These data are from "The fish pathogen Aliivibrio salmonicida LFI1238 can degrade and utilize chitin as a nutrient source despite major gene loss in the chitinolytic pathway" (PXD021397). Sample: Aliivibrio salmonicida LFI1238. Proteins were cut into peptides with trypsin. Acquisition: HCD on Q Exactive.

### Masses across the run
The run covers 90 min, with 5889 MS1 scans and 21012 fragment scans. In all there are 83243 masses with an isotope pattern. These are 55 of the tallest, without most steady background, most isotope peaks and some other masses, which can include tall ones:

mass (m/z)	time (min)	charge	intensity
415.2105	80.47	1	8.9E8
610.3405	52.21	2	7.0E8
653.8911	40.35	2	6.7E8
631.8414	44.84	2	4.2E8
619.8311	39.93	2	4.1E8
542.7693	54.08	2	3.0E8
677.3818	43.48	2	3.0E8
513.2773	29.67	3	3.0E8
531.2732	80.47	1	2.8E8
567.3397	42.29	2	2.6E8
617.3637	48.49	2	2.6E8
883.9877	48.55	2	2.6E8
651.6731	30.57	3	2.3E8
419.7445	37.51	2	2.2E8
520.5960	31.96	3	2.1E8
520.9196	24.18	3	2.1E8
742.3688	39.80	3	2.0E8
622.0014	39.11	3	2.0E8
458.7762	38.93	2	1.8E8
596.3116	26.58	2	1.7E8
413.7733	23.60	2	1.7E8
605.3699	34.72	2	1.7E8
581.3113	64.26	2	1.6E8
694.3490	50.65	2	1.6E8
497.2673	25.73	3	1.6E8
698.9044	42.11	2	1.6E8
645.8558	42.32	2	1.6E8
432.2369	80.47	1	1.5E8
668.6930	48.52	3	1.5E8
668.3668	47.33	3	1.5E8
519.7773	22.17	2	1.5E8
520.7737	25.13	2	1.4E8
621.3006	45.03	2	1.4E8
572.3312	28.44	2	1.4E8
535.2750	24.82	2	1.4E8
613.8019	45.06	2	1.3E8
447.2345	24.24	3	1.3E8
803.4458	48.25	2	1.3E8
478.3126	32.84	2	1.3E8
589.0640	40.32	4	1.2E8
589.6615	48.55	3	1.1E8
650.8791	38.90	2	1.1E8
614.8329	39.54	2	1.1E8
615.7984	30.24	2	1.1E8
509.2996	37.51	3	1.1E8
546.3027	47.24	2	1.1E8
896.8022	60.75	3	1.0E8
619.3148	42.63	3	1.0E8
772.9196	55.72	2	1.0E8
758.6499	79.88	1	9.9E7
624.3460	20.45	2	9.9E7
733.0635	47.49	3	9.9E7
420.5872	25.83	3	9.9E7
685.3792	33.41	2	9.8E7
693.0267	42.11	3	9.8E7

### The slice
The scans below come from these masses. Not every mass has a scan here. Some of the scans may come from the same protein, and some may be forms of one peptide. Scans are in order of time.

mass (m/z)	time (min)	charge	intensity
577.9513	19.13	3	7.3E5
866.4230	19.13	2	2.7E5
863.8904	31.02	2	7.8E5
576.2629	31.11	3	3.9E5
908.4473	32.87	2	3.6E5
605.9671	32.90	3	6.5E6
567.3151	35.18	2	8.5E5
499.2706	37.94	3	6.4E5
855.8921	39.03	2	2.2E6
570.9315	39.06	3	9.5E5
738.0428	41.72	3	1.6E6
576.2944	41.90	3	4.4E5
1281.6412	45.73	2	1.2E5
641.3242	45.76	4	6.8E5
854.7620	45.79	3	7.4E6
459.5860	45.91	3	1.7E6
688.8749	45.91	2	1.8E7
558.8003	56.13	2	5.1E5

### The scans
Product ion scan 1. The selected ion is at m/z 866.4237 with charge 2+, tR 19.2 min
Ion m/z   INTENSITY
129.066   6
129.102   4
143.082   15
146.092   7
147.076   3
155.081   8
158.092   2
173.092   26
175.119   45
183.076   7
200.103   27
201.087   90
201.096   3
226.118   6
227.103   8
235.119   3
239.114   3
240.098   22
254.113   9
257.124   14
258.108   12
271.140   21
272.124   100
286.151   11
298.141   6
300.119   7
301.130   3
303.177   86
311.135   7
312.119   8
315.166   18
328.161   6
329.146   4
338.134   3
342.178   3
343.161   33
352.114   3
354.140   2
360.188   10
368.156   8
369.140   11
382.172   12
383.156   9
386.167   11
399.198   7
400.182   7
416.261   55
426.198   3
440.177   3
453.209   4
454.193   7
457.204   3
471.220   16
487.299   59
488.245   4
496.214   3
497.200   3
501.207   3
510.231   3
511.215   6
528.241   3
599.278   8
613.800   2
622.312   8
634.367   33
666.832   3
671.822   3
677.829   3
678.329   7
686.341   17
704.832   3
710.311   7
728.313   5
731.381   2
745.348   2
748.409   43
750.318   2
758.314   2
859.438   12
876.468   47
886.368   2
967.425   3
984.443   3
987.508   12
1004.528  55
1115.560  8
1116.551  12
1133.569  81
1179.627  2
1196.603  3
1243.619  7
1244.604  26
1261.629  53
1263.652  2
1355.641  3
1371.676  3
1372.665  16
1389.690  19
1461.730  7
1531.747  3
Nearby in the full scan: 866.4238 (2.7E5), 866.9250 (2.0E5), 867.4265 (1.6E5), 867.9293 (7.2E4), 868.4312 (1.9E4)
Proposed peptide: AEAAQQEQQNFAIQR
Probability: 99%
Competing matches: n/a
Fragment ions: 175.119 -> y(1)+, 303.177 -> y(2)+, 416.261 -> y(3)+, 487.299 -> y(4)+, 634.367 -> y(5)+, 748.409 -> y(6)+, 876.468 -> y(7)+, 1004.528 -> y(8)+, 1133.569 -> y(9)+, 1261.629 -> y(10)+, 1389.690 -> y(11)+, 1531.747 -> y(13)+, 201.087 -> b(2)+, 272.124 -> b(3)+, 343.161 -> b(4)+, 471.220 -> b(5)+, 599.278 -> b(6)+, 984.443 -> b(9)+, 158.092 -> y(1)-NH3+, 286.151 -> y(2)-NH3+, 731.381 -> y(6)-NH3+, 859.438 -> y(7)-NH3+, 987.508 -> y(8)-NH3+, 1115.560 -> y(9)-H2O+, 1116.551 -> y(9)-NH3+, 1243.619 -> y(10)-H2O+, 1244.604 -> y(10)-NH3+, 622.312 -> y(10)-H2O++, 1371.676 -> y(11)-H2O+, 1372.665 -> y(11)-NH3+, 686.341 -> y(11)-H2O++, 183.076 -> b(2)-H2O+, 254.113 -> b(3)-H2O+, 453.209 -> b(5)-H2O+, 454.193 -> b(5)-NH3+, 710.311 -> b(7)-H2O+, 173.092 -> a(2)+, 315.166 -> a(4)+, 143.082 -> internal AA, 200.103 -> internal AQ, 240.098 -> internal QE-H2O, 257.124 -> internal QQ, 258.108 -> internal QE, 271.140 -> internal AAQ, 328.161 -> internal AQQ, 368.156 -> internal QQE-H2O, 386.167 -> internal QQE, 399.198 -> internal AAQQ, 400.182 -> internal EAAQ, 457.204 -> internal AQQE

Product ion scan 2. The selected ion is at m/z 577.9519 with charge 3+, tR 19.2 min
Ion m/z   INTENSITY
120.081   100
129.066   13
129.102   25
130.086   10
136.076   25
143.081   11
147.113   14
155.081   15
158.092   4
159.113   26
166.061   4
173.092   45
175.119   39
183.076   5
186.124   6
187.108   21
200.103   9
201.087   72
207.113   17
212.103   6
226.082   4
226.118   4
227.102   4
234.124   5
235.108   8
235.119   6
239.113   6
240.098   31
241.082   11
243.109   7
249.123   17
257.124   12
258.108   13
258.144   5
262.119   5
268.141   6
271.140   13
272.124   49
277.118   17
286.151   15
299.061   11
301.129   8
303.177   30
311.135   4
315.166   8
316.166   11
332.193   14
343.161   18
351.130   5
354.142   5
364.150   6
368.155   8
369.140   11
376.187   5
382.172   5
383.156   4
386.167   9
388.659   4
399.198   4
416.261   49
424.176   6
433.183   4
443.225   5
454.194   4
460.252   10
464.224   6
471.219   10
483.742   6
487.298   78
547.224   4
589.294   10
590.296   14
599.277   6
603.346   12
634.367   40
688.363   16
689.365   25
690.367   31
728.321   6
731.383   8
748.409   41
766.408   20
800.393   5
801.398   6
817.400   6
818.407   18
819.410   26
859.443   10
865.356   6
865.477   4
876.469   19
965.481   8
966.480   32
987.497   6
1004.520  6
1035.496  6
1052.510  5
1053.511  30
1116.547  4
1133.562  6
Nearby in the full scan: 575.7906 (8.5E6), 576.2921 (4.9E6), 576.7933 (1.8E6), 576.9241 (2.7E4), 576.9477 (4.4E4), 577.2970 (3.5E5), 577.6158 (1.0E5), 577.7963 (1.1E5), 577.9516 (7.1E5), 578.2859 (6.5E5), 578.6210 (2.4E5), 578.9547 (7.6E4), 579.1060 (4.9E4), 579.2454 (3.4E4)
Same neutral mass as scan 1, at another charge and at about the same time. The peaks in common include scan 1's y(2)+, y(3)+, y(4)+, y(5)+, y(6)+, y(7)+, y(8)+ and y(9)+.
Proposed peptide: AEAAQQEQQNFAIQR
Probability: 99%
Competing matches: n/a
Fragment ions: 175.119 -> y(1)+, 303.177 -> y(2)+, 416.261 -> y(3)+, 487.298 -> y(4)+, 634.367 -> y(5)+, 748.409 -> y(6)+, 876.469 -> y(7)+, 1004.520 -> y(8)+, 1133.562 -> y(9)+, 201.087 -> b(2)+, 272.124 -> b(3)+, 343.161 -> b(4)+, 471.219 -> b(5)+, 599.277 -> b(6)+, 728.321 -> b(7)+, 158.092 -> y(1)-NH3+, 286.151 -> y(2)-NH3+, 731.383 -> y(6)-NH3+, 859.443 -> y(7)-NH3+, 987.497 -> y(8)-NH3+, 1116.547 -> y(9)-NH3+, 183.076 -> b(2)-H2O+, 454.194 -> b(5)-NH3+, 173.092 -> a(2)+, 315.166 -> a(4)+, 443.225 -> a(5)+, 143.081 -> internal AA, 200.103 -> internal AQ, 234.124 -> internal NF-CO, 240.098 -> internal QE-H2O, 243.109 -> internal QN, 257.124 -> internal QQ, 258.108 -> internal QE, 262.119 -> internal NF, 271.140 -> internal AAQ, 368.155 -> internal QQE-H2O, 386.167 -> internal QQE, 399.198 -> internal AAQQ, 460.252 -> internal FAIQ, 120.081 -> Imm-F
Probable second peptide in the scan: YHPHGDSAVYDTIVR (3+, m/z 577.28): 301.129 -> b(2)+, 603.346 -> y(5)+, 766.408 -> y(6)+, 865.356 -> b(8)+, 865.477 -> y(7)+

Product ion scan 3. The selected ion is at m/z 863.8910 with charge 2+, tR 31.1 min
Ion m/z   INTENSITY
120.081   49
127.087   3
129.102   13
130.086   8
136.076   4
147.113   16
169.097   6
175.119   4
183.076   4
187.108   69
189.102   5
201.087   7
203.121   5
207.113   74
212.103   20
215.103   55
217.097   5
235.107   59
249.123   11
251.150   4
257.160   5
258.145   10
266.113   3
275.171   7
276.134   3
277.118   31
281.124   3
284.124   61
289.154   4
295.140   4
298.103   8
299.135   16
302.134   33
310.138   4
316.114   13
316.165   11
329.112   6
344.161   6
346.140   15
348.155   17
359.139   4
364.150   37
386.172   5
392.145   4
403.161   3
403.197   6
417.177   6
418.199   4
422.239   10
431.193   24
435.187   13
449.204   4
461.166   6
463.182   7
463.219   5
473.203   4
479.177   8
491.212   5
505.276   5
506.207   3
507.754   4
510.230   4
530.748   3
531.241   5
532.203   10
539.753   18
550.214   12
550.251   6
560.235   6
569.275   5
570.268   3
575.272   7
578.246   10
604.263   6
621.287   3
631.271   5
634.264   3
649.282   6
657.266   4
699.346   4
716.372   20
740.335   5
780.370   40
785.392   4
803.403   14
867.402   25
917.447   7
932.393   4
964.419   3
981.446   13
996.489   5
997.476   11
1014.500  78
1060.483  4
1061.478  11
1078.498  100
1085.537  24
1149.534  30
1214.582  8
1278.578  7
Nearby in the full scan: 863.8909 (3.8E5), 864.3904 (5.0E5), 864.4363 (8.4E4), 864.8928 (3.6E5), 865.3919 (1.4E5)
Proposed peptide: DVSFEAPNSPNM[+15.9949]FQK
Probability: 99%
Competing matches: n/a
Fragment ions: 147.113 -> y(1)+, 275.171 -> y(2)+, 422.239 -> y(3)+, 569.275 -> y(4)+, 780.370 -> y(6)+, 867.402 -> y(7)+, 981.446 -> y(8)+, 1078.498 -> y(9)+, 539.753 -> y(9)++, 1149.534 -> y(10)+, 575.272 -> y(10)++, 1278.578 -> y(11)+, 215.103 -> b(2)+, 302.134 -> b(3)+, 449.204 -> b(4)+, 578.246 -> b(5)+, 649.282 -> b(6)+, 129.102 -> y(1)-H2O+, 130.086 -> y(1)-NH3+, 257.160 -> y(2)-H2O+, 258.145 -> y(2)-NH3+, 505.276 -> y(4)-CH4SO+, 716.372 -> y(6)-CH4SO+, 803.403 -> y(7)-CH4SO+, 917.447 -> y(8)-CH4SO+, 964.419 -> y(8)-NH3+, 1014.500 -> y(9)-CH4SO+, 1060.483 -> y(9)-H2O+, 1061.478 -> y(9)-NH3+, 507.754 -> y(9)-CH4SO++, 530.748 -> y(9)-H2O++, 531.241 -> y(9)-NH3++, 1085.537 -> y(10)-CH4SO+, 1214.582 -> y(11)-CH4SO+, 284.124 -> b(3)-H2O+, 431.193 -> b(4)-H2O+, 560.235 -> b(5)-H2O+, 631.271 -> b(6)-H2O+, 187.108 -> a(2)+, 550.251 -> a(5)+, 621.287 -> a(6)+, 169.097 -> internal AP, 183.076 -> internal EA-H2O, 201.087 -> internal EA, 207.113 -> internal SF-CO, 212.103 -> internal PN, 217.097 -> internal SF-H2O, 235.107 -> internal SF, 249.123 -> internal FE-CO, 276.134 -> internal FQ, 277.118 -> internal FE, 281.124 -> internal PNS-H2O, 299.135 -> internal PNS, 346.140 -> internal SFE-H2O, 348.155 -> internal FEA, 359.139 -> internal PNM[+15.9949], 364.150 -> internal SFE, 435.187 -> internal SFEA, 463.219 -> internal VSFE, 506.207 -> internal PNM[+15.9949]F, 510.230 -> internal PNSPN, 634.264 -> internal PNM[+15.9949]FQ, 657.266 -> internal PNSPNM[+15.9949], 120.081 -> Imm-F

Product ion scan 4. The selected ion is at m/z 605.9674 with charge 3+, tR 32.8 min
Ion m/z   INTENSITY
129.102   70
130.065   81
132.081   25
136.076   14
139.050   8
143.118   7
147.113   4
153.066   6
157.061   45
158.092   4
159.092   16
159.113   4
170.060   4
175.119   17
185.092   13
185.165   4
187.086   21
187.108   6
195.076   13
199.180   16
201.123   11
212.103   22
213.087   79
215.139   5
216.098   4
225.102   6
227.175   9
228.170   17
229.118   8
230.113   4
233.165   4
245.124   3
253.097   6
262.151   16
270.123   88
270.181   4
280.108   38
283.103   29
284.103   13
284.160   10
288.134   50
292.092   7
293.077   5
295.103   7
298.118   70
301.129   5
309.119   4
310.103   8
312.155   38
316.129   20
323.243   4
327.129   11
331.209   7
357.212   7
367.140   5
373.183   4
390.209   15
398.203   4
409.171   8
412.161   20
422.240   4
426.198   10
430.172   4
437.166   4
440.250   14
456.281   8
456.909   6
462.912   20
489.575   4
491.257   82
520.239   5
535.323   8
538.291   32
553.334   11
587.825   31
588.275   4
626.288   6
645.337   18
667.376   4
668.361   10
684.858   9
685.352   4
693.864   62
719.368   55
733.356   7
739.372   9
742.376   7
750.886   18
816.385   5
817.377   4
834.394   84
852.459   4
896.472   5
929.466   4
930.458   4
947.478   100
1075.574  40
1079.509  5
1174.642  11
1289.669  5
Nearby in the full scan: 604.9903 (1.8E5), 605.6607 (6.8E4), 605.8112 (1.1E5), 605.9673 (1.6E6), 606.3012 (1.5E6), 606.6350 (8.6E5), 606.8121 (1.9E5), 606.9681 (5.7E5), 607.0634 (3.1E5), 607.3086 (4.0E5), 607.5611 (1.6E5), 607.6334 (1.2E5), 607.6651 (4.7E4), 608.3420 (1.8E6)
Proposed peptide: EWNPDVKLDLDTQSR
Probability: 99%
Competing matches: n/a
Fragment ions: 175.119 -> y(1)+, 262.151 -> y(2)+, 390.209 -> y(3)+, 491.257 -> y(4)+, 719.368 -> y(6)+, 834.394 -> y(7)+, 947.478 -> y(8)+, 1075.574 -> y(9)+, 538.291 -> y(9)++, 1174.642 -> y(10)+, 587.825 -> y(10)++, 1289.669 -> y(11)+, 645.337 -> y(11)++, 693.864 -> y(12)++, 462.912 -> y(12)+++, 750.886 -> y(13)++, 316.129 -> b(2)+, 430.172 -> b(3)+, 158.092 -> y(1)-NH3+, 245.124 -> y(2)-NH3+, 373.183 -> y(3)-NH3+, 588.275 -> y(5)-H2O+, 816.385 -> y(7)-H2O+, 929.466 -> y(8)-H2O+, 930.458 -> y(8)-NH3+, 684.858 -> y(12)-H2O++, 685.352 -> y(12)-NH3++, 742.376 -> y(13)-NH3++, 298.118 -> b(2)-H2O+, 412.161 -> b(3)-H2O+, 1079.509 -> b(9)-H2O+, 288.134 -> a(2)+, 185.092 -> internal PD-CO, 201.123 -> internal LD-CO, 212.103 -> internal NP, 213.087 -> internal PD, 216.098 -> internal QS, 228.170 -> internal VK, 229.118 -> internal LD, 230.113 -> internal TQ, 301.129 -> internal WN, 312.155 -> internal PDV, 327.129 -> internal NPD, 357.212 -> internal KLD, 426.198 -> internal NPDV, 440.250 -> internal PDVK, 456.281 -> internal DVKL, 553.334 -> internal PDVKL, 668.361 -> internal PDVKLD, 159.092 -> Imm-W

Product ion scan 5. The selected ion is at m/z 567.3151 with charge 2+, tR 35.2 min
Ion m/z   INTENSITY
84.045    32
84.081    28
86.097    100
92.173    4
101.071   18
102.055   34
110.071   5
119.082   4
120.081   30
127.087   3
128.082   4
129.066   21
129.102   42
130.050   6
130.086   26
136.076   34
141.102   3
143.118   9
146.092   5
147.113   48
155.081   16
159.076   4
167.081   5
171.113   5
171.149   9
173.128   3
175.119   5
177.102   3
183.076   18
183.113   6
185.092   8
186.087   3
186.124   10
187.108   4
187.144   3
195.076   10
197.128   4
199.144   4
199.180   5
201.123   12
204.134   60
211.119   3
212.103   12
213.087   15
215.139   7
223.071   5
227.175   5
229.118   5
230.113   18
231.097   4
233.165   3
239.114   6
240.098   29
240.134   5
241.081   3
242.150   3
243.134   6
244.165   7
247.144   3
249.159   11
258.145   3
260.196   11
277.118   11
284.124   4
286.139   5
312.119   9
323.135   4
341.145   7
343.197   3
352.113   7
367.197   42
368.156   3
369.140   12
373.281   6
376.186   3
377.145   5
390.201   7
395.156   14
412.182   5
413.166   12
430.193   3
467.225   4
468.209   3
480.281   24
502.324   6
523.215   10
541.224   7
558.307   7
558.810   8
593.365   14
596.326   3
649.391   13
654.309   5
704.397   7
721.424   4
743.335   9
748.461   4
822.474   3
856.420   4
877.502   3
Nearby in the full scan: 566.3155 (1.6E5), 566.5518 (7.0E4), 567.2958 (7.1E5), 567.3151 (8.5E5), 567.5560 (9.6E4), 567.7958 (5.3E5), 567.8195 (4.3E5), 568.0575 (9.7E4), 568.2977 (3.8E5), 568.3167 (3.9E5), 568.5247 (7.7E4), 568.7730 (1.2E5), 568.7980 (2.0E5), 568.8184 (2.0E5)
Proposed peptide: QQEVFELIK
Probability: 99%
Competing matches: n/a
Fragment ions: 147.113 -> y(1)+, 260.196 -> y(2)+, 373.281 -> y(3)+, 502.324 -> y(4)+, 649.391 -> y(5)+, 748.461 -> y(6)+, 877.502 -> y(7)+, 129.102 -> y(1)-H2O+, 130.086 -> y(1)-NH3+, 239.114 -> b(2)-H2O+, 240.098 -> b(2)-NH3+, 368.156 -> b(3)-H2O+, 369.140 -> b(3)-NH3+, 467.225 -> b(4)-H2O+, 468.209 -> b(4)-NH3+, 743.335 -> b(6)-H2O+, 856.420 -> b(7)-H2O+, 101.071 -> a(1)+, 558.307 -> precursor-H2O++, 376.186 -> internal EVF, 390.201 -> internal FEL, 84.045 -> Imm-E-H2O, 84.081 -> Imm-K-NH3, 86.097 -> Imm-L/I, 102.055 -> Imm-E, 120.081 -> Imm-F, 558.810 -> precursor-H2O++ isotope

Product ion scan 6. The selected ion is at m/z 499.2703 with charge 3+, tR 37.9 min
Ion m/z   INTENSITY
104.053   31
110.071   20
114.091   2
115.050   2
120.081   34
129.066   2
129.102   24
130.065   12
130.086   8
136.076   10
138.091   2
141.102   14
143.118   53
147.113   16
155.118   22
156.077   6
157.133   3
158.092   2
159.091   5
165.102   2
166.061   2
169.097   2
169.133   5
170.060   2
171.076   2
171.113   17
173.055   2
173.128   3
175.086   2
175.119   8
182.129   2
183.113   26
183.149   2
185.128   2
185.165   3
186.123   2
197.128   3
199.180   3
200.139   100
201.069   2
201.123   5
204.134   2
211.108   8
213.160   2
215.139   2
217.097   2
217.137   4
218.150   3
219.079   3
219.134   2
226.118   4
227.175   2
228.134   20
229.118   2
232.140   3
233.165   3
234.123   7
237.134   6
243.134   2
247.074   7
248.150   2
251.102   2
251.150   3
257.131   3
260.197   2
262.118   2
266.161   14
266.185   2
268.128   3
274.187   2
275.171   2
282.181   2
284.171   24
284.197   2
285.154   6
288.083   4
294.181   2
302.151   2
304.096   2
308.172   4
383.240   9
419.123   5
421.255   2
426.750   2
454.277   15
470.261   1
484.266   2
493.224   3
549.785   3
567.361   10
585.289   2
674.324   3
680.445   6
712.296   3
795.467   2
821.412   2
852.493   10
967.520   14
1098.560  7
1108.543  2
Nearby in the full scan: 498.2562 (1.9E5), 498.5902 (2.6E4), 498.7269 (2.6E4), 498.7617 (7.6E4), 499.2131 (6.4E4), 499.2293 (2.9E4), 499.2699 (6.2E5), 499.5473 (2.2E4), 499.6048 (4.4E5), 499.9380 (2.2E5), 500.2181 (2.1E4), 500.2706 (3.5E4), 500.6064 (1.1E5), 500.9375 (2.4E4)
Proposed peptide: NIGIMDGDLLAVHK
Probability: 99%
Competing matches: n/a
Fragment ions: 147.113 -> y(1)+, 284.171 -> y(2)+, 383.240 -> y(3)+, 454.277 -> y(4)+, 567.361 -> y(5)+, 680.445 -> y(6)+, 795.467 -> y(7)+, 852.493 -> y(8)+, 426.750 -> y(8)++, 967.520 -> y(9)+, 484.266 -> y(9)++, 1098.560 -> y(10)+, 549.785 -> y(10)++, 228.134 -> b(2)+, 285.154 -> b(3)+, 129.102 -> y(1)-H2O+, 130.086 -> y(1)-NH3+, 266.161 -> y(2)-H2O+, 211.108 -> b(2)-NH3+, 268.128 -> b(3)-NH3+, 200.139 -> a(2)+, 143.118 -> internal IG-CO, 157.133 -> internal LA-CO, 171.113 -> internal IG, 173.055 -> internal DG, 185.128 -> internal LA, 199.180 -> internal LL-CO, 201.123 -> internal DL-CO, 219.079 -> internal MD-CO, 227.175 -> internal LL, 229.118 -> internal DL, 237.134 -> internal VH, 247.074 -> internal MD, 284.197 -> internal IGI, 288.083 -> internal DGD, 302.151 -> internal GIM, 304.096 -> internal MDG, 308.172 -> internal AVH, 419.123 -> internal MDGD, 421.255 -> internal LAVH, 104.053 -> Imm-M, 110.071 -> Imm-H

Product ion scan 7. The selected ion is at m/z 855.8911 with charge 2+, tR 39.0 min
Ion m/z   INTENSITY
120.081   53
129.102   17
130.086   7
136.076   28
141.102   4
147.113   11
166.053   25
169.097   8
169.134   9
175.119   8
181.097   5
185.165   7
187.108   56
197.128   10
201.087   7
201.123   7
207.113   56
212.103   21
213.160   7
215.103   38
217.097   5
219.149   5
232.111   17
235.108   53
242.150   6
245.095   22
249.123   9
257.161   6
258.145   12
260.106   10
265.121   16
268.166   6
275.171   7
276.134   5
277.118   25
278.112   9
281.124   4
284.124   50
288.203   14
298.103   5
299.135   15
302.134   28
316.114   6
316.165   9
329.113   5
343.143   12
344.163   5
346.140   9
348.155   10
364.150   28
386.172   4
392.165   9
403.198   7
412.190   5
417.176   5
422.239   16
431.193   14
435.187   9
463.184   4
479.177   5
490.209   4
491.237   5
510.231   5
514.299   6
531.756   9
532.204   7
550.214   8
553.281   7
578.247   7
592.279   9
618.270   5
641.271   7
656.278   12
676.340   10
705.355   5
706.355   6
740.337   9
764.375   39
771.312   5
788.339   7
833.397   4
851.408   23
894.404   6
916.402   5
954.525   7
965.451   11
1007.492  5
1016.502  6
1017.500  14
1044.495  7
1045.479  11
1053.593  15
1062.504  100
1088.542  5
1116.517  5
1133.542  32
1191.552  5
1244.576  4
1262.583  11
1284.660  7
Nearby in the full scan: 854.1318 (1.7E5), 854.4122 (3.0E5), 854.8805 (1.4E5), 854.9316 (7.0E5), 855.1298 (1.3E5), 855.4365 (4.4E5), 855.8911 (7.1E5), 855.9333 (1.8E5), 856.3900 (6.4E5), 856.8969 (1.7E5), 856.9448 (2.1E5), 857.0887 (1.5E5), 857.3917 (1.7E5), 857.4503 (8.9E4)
Compared with scan 3, this peptide measures about 16.00 Da lighter. Recurring here: scan 3's b(2)+, b(3)+, b(5)+, y(1)+, y(2)+ and y(3)+. Moved by the same mass: scan 3's y(4)+ to 553.281, y(6)+ to 764.375, y(7)+ to 851.408, y(8)+ to 965.451, y(9)+ to 1062.504.
Proposed peptide: DVSFEAPNSPNMFQK
Probability: 99%
Competing matches: n/a
Fragment ions: 147.113 -> y(1)+, 275.171 -> y(2)+, 422.239 -> y(3)+, 553.281 -> y(4)+, 764.375 -> y(6)+, 851.408 -> y(7)+, 965.451 -> y(8)+, 1062.504 -> y(9)+, 531.756 -> y(9)++, 1133.542 -> y(10)+, 1262.583 -> y(11)+, 215.103 -> b(2)+, 302.134 -> b(3)+, 578.247 -> b(5)+, 129.102 -> y(1)-H2O+, 130.086 -> y(1)-NH3+, 257.161 -> y(2)-H2O+, 258.145 -> y(2)-NH3+, 833.397 -> y(7)-H2O+, 1044.495 -> y(9)-H2O+, 1045.479 -> y(9)-NH3+, 1116.517 -> y(10)-NH3+, 1244.576 -> y(11)-H2O+, 740.337 -> y(13)-NH3++, 284.124 -> b(3)-H2O+, 431.193 -> b(4)-H2O+, 187.108 -> a(2)+, 141.102 -> internal AP-CO, 169.097 -> internal AP, 201.087 -> internal EA, 207.113 -> internal SF-CO, 212.103 -> internal PN, 217.097 -> internal SF-H2O, 235.108 -> internal SF, 249.123 -> internal FE-CO, 276.134 -> internal FQ, 277.118 -> internal FE, 281.124 -> internal PNS-H2O, 299.135 -> internal PNS, 343.143 -> internal PNM, 346.140 -> internal SFE-H2O, 348.155 -> internal FEA, 364.150 -> internal SFE, 435.187 -> internal SFEA, 490.209 -> internal PNMF, 510.231 -> internal PNSPN, 618.270 -> internal PNMFQ, 641.271 -> internal PNSPNM, 120.081 -> Imm-F

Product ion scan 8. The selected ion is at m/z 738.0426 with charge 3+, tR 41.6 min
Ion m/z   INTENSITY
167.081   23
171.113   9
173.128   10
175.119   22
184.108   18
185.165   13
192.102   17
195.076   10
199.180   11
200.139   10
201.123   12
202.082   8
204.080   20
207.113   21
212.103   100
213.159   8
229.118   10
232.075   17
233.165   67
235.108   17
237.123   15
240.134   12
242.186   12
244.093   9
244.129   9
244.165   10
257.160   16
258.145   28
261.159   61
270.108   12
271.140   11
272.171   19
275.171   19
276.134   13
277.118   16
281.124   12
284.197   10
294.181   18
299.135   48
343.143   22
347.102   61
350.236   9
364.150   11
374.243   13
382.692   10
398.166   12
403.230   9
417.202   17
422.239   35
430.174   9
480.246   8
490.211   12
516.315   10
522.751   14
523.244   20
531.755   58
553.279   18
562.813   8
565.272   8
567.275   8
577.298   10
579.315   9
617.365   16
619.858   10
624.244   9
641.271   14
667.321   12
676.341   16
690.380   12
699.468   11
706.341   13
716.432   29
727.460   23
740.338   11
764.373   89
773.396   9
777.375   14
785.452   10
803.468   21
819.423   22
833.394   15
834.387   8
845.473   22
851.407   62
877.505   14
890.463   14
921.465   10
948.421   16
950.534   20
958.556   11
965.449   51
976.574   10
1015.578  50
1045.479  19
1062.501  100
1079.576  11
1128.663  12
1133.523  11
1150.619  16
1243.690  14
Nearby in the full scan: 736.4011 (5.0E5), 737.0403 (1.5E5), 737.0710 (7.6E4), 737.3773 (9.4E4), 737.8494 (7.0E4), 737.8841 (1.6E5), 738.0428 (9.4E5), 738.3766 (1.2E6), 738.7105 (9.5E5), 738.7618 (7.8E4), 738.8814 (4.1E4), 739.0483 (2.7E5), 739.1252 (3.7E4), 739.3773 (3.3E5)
Relative to scan 7, this peptide measures about 501.34 Da heavier. Shared peaks include scan 7's y(2)+, y(3)+, y(4)+, y(6)+, y(7)+, y(8)+, y(9)+ and y(9)++. Moved by the same mass: that scan's b(2)+ to 716.432 (b(6)+ here), b(3)+ to 803.468 (b(7)+ here), b(5)+ to 1079.576 (b(9)+ here).
Proposed peptide: IFLKDVSFEAPNSPNMFQK
Probability: 99%
Competing matches: n/a
Fragment ions: 275.171 -> y(2)+, 422.239 -> y(3)+, 553.279 -> y(4)+, 667.321 -> y(5)+, 764.373 -> y(6)+, 382.692 -> y(6)++, 851.407 -> y(7)+, 965.449 -> y(8)+, 1062.501 -> y(9)+, 531.755 -> y(9)++, 567.275 -> y(10)++, 261.159 -> b(2)+, 374.243 -> b(3)+, 617.365 -> b(5)+, 716.432 -> b(6)+, 803.468 -> b(7)+, 950.534 -> b(8)+, 1079.576 -> b(9)+, 1150.619 -> b(10)+, 773.396 -> b(14)++, 257.160 -> y(2)-H2O+, 258.145 -> y(2)-NH3+, 833.394 -> y(7)-H2O+, 834.387 -> y(7)-NH3+, 417.202 -> y(7)-H2O++, 948.421 -> y(8)-NH3+, 1045.479 -> y(9)-NH3+, 522.751 -> y(9)-H2O++, 523.244 -> y(9)-NH3++, 740.338 -> y(13)-NH3++, 785.452 -> b(7)-H2O+, 233.165 -> a(2)+, 184.108 -> internal PN-CO, 202.082 -> internal NS, 207.113 -> internal SF-CO, 212.103 -> internal PN, 235.108 -> internal SF, 242.186 -> internal LK, 244.129 -> internal KD, 276.134 -> internal FQ, 277.118 -> internal FE, 281.124 -> internal PNS-H2O, 299.135 -> internal PNS, 343.143 -> internal PNM, 364.150 -> internal SFE, 430.174 -> internal SPNM, 490.211 -> internal PNMF, 641.271 -> internal PNSPNM
Probable second peptide in the scan: C[+57.0215]ADLGLETVIVER (2+, m/z 737.88): 175.119 -> y(1)+, 232.075 -> b(2)+, 347.102 -> b(3)+, 403.230 -> y(3)+, 516.315 -> y(4)+, 845.473 -> y(7)+, 958.556 -> y(8)+, 1015.578 -> y(9)+, 1128.663 -> y(10)+, 1243.690 -> y(11)+

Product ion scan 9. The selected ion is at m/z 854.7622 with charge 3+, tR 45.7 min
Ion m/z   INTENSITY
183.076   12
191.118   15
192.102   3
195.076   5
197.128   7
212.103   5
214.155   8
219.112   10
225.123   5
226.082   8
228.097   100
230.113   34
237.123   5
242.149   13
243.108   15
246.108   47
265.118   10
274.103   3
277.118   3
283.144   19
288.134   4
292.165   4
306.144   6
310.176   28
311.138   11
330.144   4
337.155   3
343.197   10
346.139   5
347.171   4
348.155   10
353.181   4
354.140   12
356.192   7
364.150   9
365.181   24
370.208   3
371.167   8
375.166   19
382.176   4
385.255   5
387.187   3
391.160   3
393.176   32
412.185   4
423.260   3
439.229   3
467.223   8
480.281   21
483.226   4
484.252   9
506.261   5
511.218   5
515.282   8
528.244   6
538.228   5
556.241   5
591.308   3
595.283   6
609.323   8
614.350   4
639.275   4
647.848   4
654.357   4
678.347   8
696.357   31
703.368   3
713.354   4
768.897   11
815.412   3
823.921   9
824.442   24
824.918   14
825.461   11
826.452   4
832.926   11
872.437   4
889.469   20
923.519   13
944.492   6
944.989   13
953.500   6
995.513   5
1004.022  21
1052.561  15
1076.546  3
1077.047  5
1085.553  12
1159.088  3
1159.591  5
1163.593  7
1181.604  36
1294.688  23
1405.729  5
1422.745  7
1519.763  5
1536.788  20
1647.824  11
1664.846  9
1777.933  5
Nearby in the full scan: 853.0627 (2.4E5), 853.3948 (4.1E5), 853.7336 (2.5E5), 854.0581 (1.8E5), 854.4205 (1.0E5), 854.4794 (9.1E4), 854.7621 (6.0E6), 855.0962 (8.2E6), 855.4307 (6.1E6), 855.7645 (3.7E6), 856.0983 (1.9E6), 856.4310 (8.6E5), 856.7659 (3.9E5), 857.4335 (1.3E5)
Proposed peptide: SSAFYTQIQNQIEEVKSEGLYK
Probability: 99%
Competing matches: n/a
Fragment ions: 310.176 -> y(2)+, 423.260 -> y(3)+, 480.281 -> y(4)+, 609.323 -> y(5)+, 696.357 -> y(6)+, 824.442 -> y(7)+, 923.519 -> y(8)+, 1052.561 -> y(9)+, 1181.604 -> y(10)+, 591.308 -> y(10)++, 1294.688 -> y(11)+, 647.848 -> y(11)++, 1422.745 -> y(12)+, 1536.788 -> y(13)+, 768.897 -> y(13)++, 1664.846 -> y(14)+, 832.926 -> y(14)++, 1777.933 -> y(15)+, 889.469 -> y(15)++, 953.500 -> y(16)++, 1004.022 -> y(17)++, 1085.553 -> y(18)++, 1159.088 -> y(19)++, 246.108 -> b(3)+, 393.176 -> b(4)+, 556.241 -> b(5)+, 292.165 -> y(2)-H2O+, 678.347 -> y(6)-H2O+, 1163.593 -> y(10)-H2O+, 1405.729 -> y(12)-NH3+, 703.368 -> y(12)-NH3++, 1519.763 -> y(13)-NH3+, 1647.824 -> y(14)-NH3+, 823.921 -> y(14)-H2O++, 944.492 -> y(16)-H2O++, 944.989 -> y(16)-NH3++, 995.513 -> y(17)-NH3++, 1076.546 -> y(18)-H2O++, 1077.047 -> y(18)-NH3++, 228.097 -> b(3)-H2O+, 375.166 -> b(4)-H2O+, 538.228 -> b(5)-H2O+, 639.275 -> b(6)-H2O+, 365.181 -> a(4)+, 528.244 -> a(5)+, 191.118 -> internal AF-CO, 212.103 -> internal TQ-H2O, 214.155 -> internal QI-CO, 219.112 -> internal AF, 230.113 -> internal TQ, 237.123 -> internal YT-CO, 242.149 -> internal QI, 243.108 -> internal QN, 265.118 -> internal YT, 274.103 -> internal SEG, 283.144 -> internal FY-CO, 288.134 -> internal SAF-H2O, 306.144 -> internal SAF, 311.138 -> internal FY, 343.197 -> internal TQI, 356.192 -> internal IQN, 370.208 -> internal QIQ, 371.167 -> internal QNQ, 382.176 -> internal AFY, 387.187 -> internal SEGL, 412.185 -> internal FYT, 483.226 -> internal AFYT, 484.252 -> internal QIQN, 506.261 -> internal YTQI, 1159.591 -> y(19)++ isotope

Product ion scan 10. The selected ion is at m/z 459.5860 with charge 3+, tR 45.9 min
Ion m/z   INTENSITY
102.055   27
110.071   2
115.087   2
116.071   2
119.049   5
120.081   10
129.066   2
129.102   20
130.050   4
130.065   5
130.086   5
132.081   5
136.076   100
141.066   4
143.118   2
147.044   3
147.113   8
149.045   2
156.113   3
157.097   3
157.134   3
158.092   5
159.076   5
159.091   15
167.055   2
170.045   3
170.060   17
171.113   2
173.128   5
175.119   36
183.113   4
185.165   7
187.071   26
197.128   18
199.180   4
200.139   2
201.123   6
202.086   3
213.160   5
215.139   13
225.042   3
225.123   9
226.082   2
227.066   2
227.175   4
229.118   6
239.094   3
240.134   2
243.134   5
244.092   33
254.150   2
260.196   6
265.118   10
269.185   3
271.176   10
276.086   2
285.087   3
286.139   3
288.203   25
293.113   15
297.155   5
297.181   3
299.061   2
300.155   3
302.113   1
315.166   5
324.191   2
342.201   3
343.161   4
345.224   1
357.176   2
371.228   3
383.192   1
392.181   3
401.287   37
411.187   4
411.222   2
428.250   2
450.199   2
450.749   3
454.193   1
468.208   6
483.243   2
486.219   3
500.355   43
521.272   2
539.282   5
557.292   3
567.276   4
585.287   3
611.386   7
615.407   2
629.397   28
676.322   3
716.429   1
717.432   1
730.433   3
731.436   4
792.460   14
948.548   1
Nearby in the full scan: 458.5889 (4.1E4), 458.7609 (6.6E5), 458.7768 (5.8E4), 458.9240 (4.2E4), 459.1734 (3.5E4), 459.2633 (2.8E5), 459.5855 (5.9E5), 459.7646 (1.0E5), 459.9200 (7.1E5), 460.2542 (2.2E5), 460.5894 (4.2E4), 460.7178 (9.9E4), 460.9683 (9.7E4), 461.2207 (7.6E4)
Proposed peptide: ELGEGVYEVILR
Probability: 99%
Competing matches: n/a
Fragment ions: 175.119 -> y(1)+, 288.203 -> y(2)+, 401.287 -> y(3)+, 500.355 -> y(4)+, 629.397 -> y(5)+, 792.460 -> y(6)+, 948.548 -> y(8)+, 243.134 -> b(2)+, 300.155 -> b(3)+, 486.219 -> b(5)+, 585.287 -> b(6)+, 158.092 -> y(1)-NH3+, 271.176 -> y(2)-NH3+, 611.386 -> y(5)-H2O+, 225.123 -> b(2)-H2O+, 411.187 -> b(4)-H2O+, 468.208 -> b(5)-H2O+, 567.276 -> b(6)-H2O+, 102.055 -> a(1)+, 215.139 -> a(2)+, 557.292 -> a(6)+, 129.102 -> internal GV-CO, 143.118 -> internal LG-CO, 157.097 -> internal GV, 159.076 -> internal GE-CO, 171.113 -> internal LG, 185.165 -> internal VI-CO, 187.071 -> internal GE, 199.180 -> internal IL-CO, 201.123 -> internal EV-CO, 213.160 -> internal VI, 226.082 -> internal GEG-H2O, 227.175 -> internal IL, 229.118 -> internal EV, 244.092 -> internal GEG, 265.118 -> internal YE-CO, 286.139 -> internal EGV, 293.113 -> internal YE, 324.191 -> internal EVI-H2O, 342.201 -> internal EVI, 343.161 -> internal GEGV, 357.176 -> internal LGEG, 392.181 -> internal VYE, 136.076 -> Imm-Y

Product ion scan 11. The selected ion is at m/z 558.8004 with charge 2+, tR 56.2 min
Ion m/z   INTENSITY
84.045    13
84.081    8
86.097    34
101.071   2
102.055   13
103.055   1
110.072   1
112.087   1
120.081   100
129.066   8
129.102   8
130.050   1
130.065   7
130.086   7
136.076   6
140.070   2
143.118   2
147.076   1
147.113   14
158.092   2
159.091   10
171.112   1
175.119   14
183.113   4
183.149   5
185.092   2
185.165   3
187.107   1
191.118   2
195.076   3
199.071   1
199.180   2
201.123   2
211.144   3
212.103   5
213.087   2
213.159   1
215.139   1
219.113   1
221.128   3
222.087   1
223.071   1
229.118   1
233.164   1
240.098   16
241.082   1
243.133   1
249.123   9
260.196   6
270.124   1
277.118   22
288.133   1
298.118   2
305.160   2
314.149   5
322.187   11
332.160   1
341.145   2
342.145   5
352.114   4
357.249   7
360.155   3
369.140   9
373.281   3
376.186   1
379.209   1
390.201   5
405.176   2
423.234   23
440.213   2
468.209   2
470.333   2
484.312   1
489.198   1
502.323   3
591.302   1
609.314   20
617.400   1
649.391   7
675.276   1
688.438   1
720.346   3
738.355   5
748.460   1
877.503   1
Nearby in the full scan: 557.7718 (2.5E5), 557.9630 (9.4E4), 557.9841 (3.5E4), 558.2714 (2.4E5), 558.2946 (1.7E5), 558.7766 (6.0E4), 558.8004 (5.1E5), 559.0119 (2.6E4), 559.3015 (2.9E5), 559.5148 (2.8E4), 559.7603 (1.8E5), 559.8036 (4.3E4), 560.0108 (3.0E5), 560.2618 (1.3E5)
Relative to scan 5, this peptide measures about 17.03 Da lighter. The peaks in common include that scan's y(1)+, y(2)+, y(3)+, y(4)+, y(5)+, y(6)+ and y(7)+.
Proposed peptide: [-17.0265]-QQEVFELIK
Probability: 99%
Competing matches: n/a
Fragment ions: 147.113 -> y(1)+, 260.196 -> y(2)+, 373.281 -> y(3)+, 502.323 -> y(4)+, 649.391 -> y(5)+, 748.460 -> y(6)+, 877.503 -> y(7)+, 240.098 -> b(2)+, 369.140 -> b(3)+, 468.209 -> b(4)+, 129.102 -> y(1)-H2O+, 130.086 -> y(1)-NH3+, 484.312 -> y(4)-H2O+, 222.087 -> b(2)-H2O+, 223.071 -> b(2)-NH3+, 352.114 -> b(3)-NH3+, 84.045 -> a(1)+, 212.103 -> a(2)+, 341.145 -> a(3)+, 440.213 -> a(4)+, 201.123 -> internal EV-CO, 215.139 -> internal EL-CO, 229.118 -> internal EV, 243.133 -> internal EL, 249.123 -> internal FE-CO, 277.118 -> internal FE, 376.186 -> internal EVF, 390.201 -> internal FEL, 84.081 -> Imm-K-NH3, 86.097 -> Imm-L/I, 101.071 -> Imm-Q, 102.055 -> Imm-E, 120.081 -> Imm-F

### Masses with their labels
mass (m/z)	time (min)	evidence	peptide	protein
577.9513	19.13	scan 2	AEAAQQEQQNFAIQR	secB
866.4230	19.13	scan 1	AEAAQQEQQNFAIQR	secB
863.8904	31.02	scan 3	DVSFEAPNSPNM[+15.9949]FQK	secB
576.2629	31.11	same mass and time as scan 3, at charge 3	DVSFEAPNSPNM[+15.9949]FQK	secB
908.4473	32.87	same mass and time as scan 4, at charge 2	EWNPDVKLDLDTQSR	secB
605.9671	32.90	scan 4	EWNPDVKLDLDTQSR	secB
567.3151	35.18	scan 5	QQEVFELIK	lexA
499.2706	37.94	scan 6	NIGIMDGDLLAVHK	lexA
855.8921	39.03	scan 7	DVSFEAPNSPNMFQK	secB
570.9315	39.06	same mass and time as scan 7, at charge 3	DVSFEAPNSPNMFQK	secB
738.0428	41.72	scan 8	IFLKDVSFEAPNSPNMFQK	secB
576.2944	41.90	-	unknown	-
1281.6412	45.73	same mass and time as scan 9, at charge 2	SSAFYTQIQNQIEEVKSEGLYK	kbl
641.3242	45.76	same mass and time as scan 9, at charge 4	SSAFYTQIQNQIEEVKSEGLYK	kbl
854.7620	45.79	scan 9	SSAFYTQIQNQIEEVKSEGLYK	kbl
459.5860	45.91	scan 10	ELGEGVYEVILR	secB
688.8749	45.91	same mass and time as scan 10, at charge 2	ELGEGVYEVILR	secB
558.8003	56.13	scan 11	[-17.0265]-QQEVFELIK	lexA

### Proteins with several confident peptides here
- Scans 1, 2, 3, 4, 7, 8 and 10: 5 peptides of Protein-export protein SecB (secB, B6EN68). These scans cover residues 2-62 of its 160 residues.
- Scans 5, 6 and 11: 2 peptides of LexA repressor (lexA, B6ENU0). These scans cover residues 8-16 and 127-140 of its 207 residues.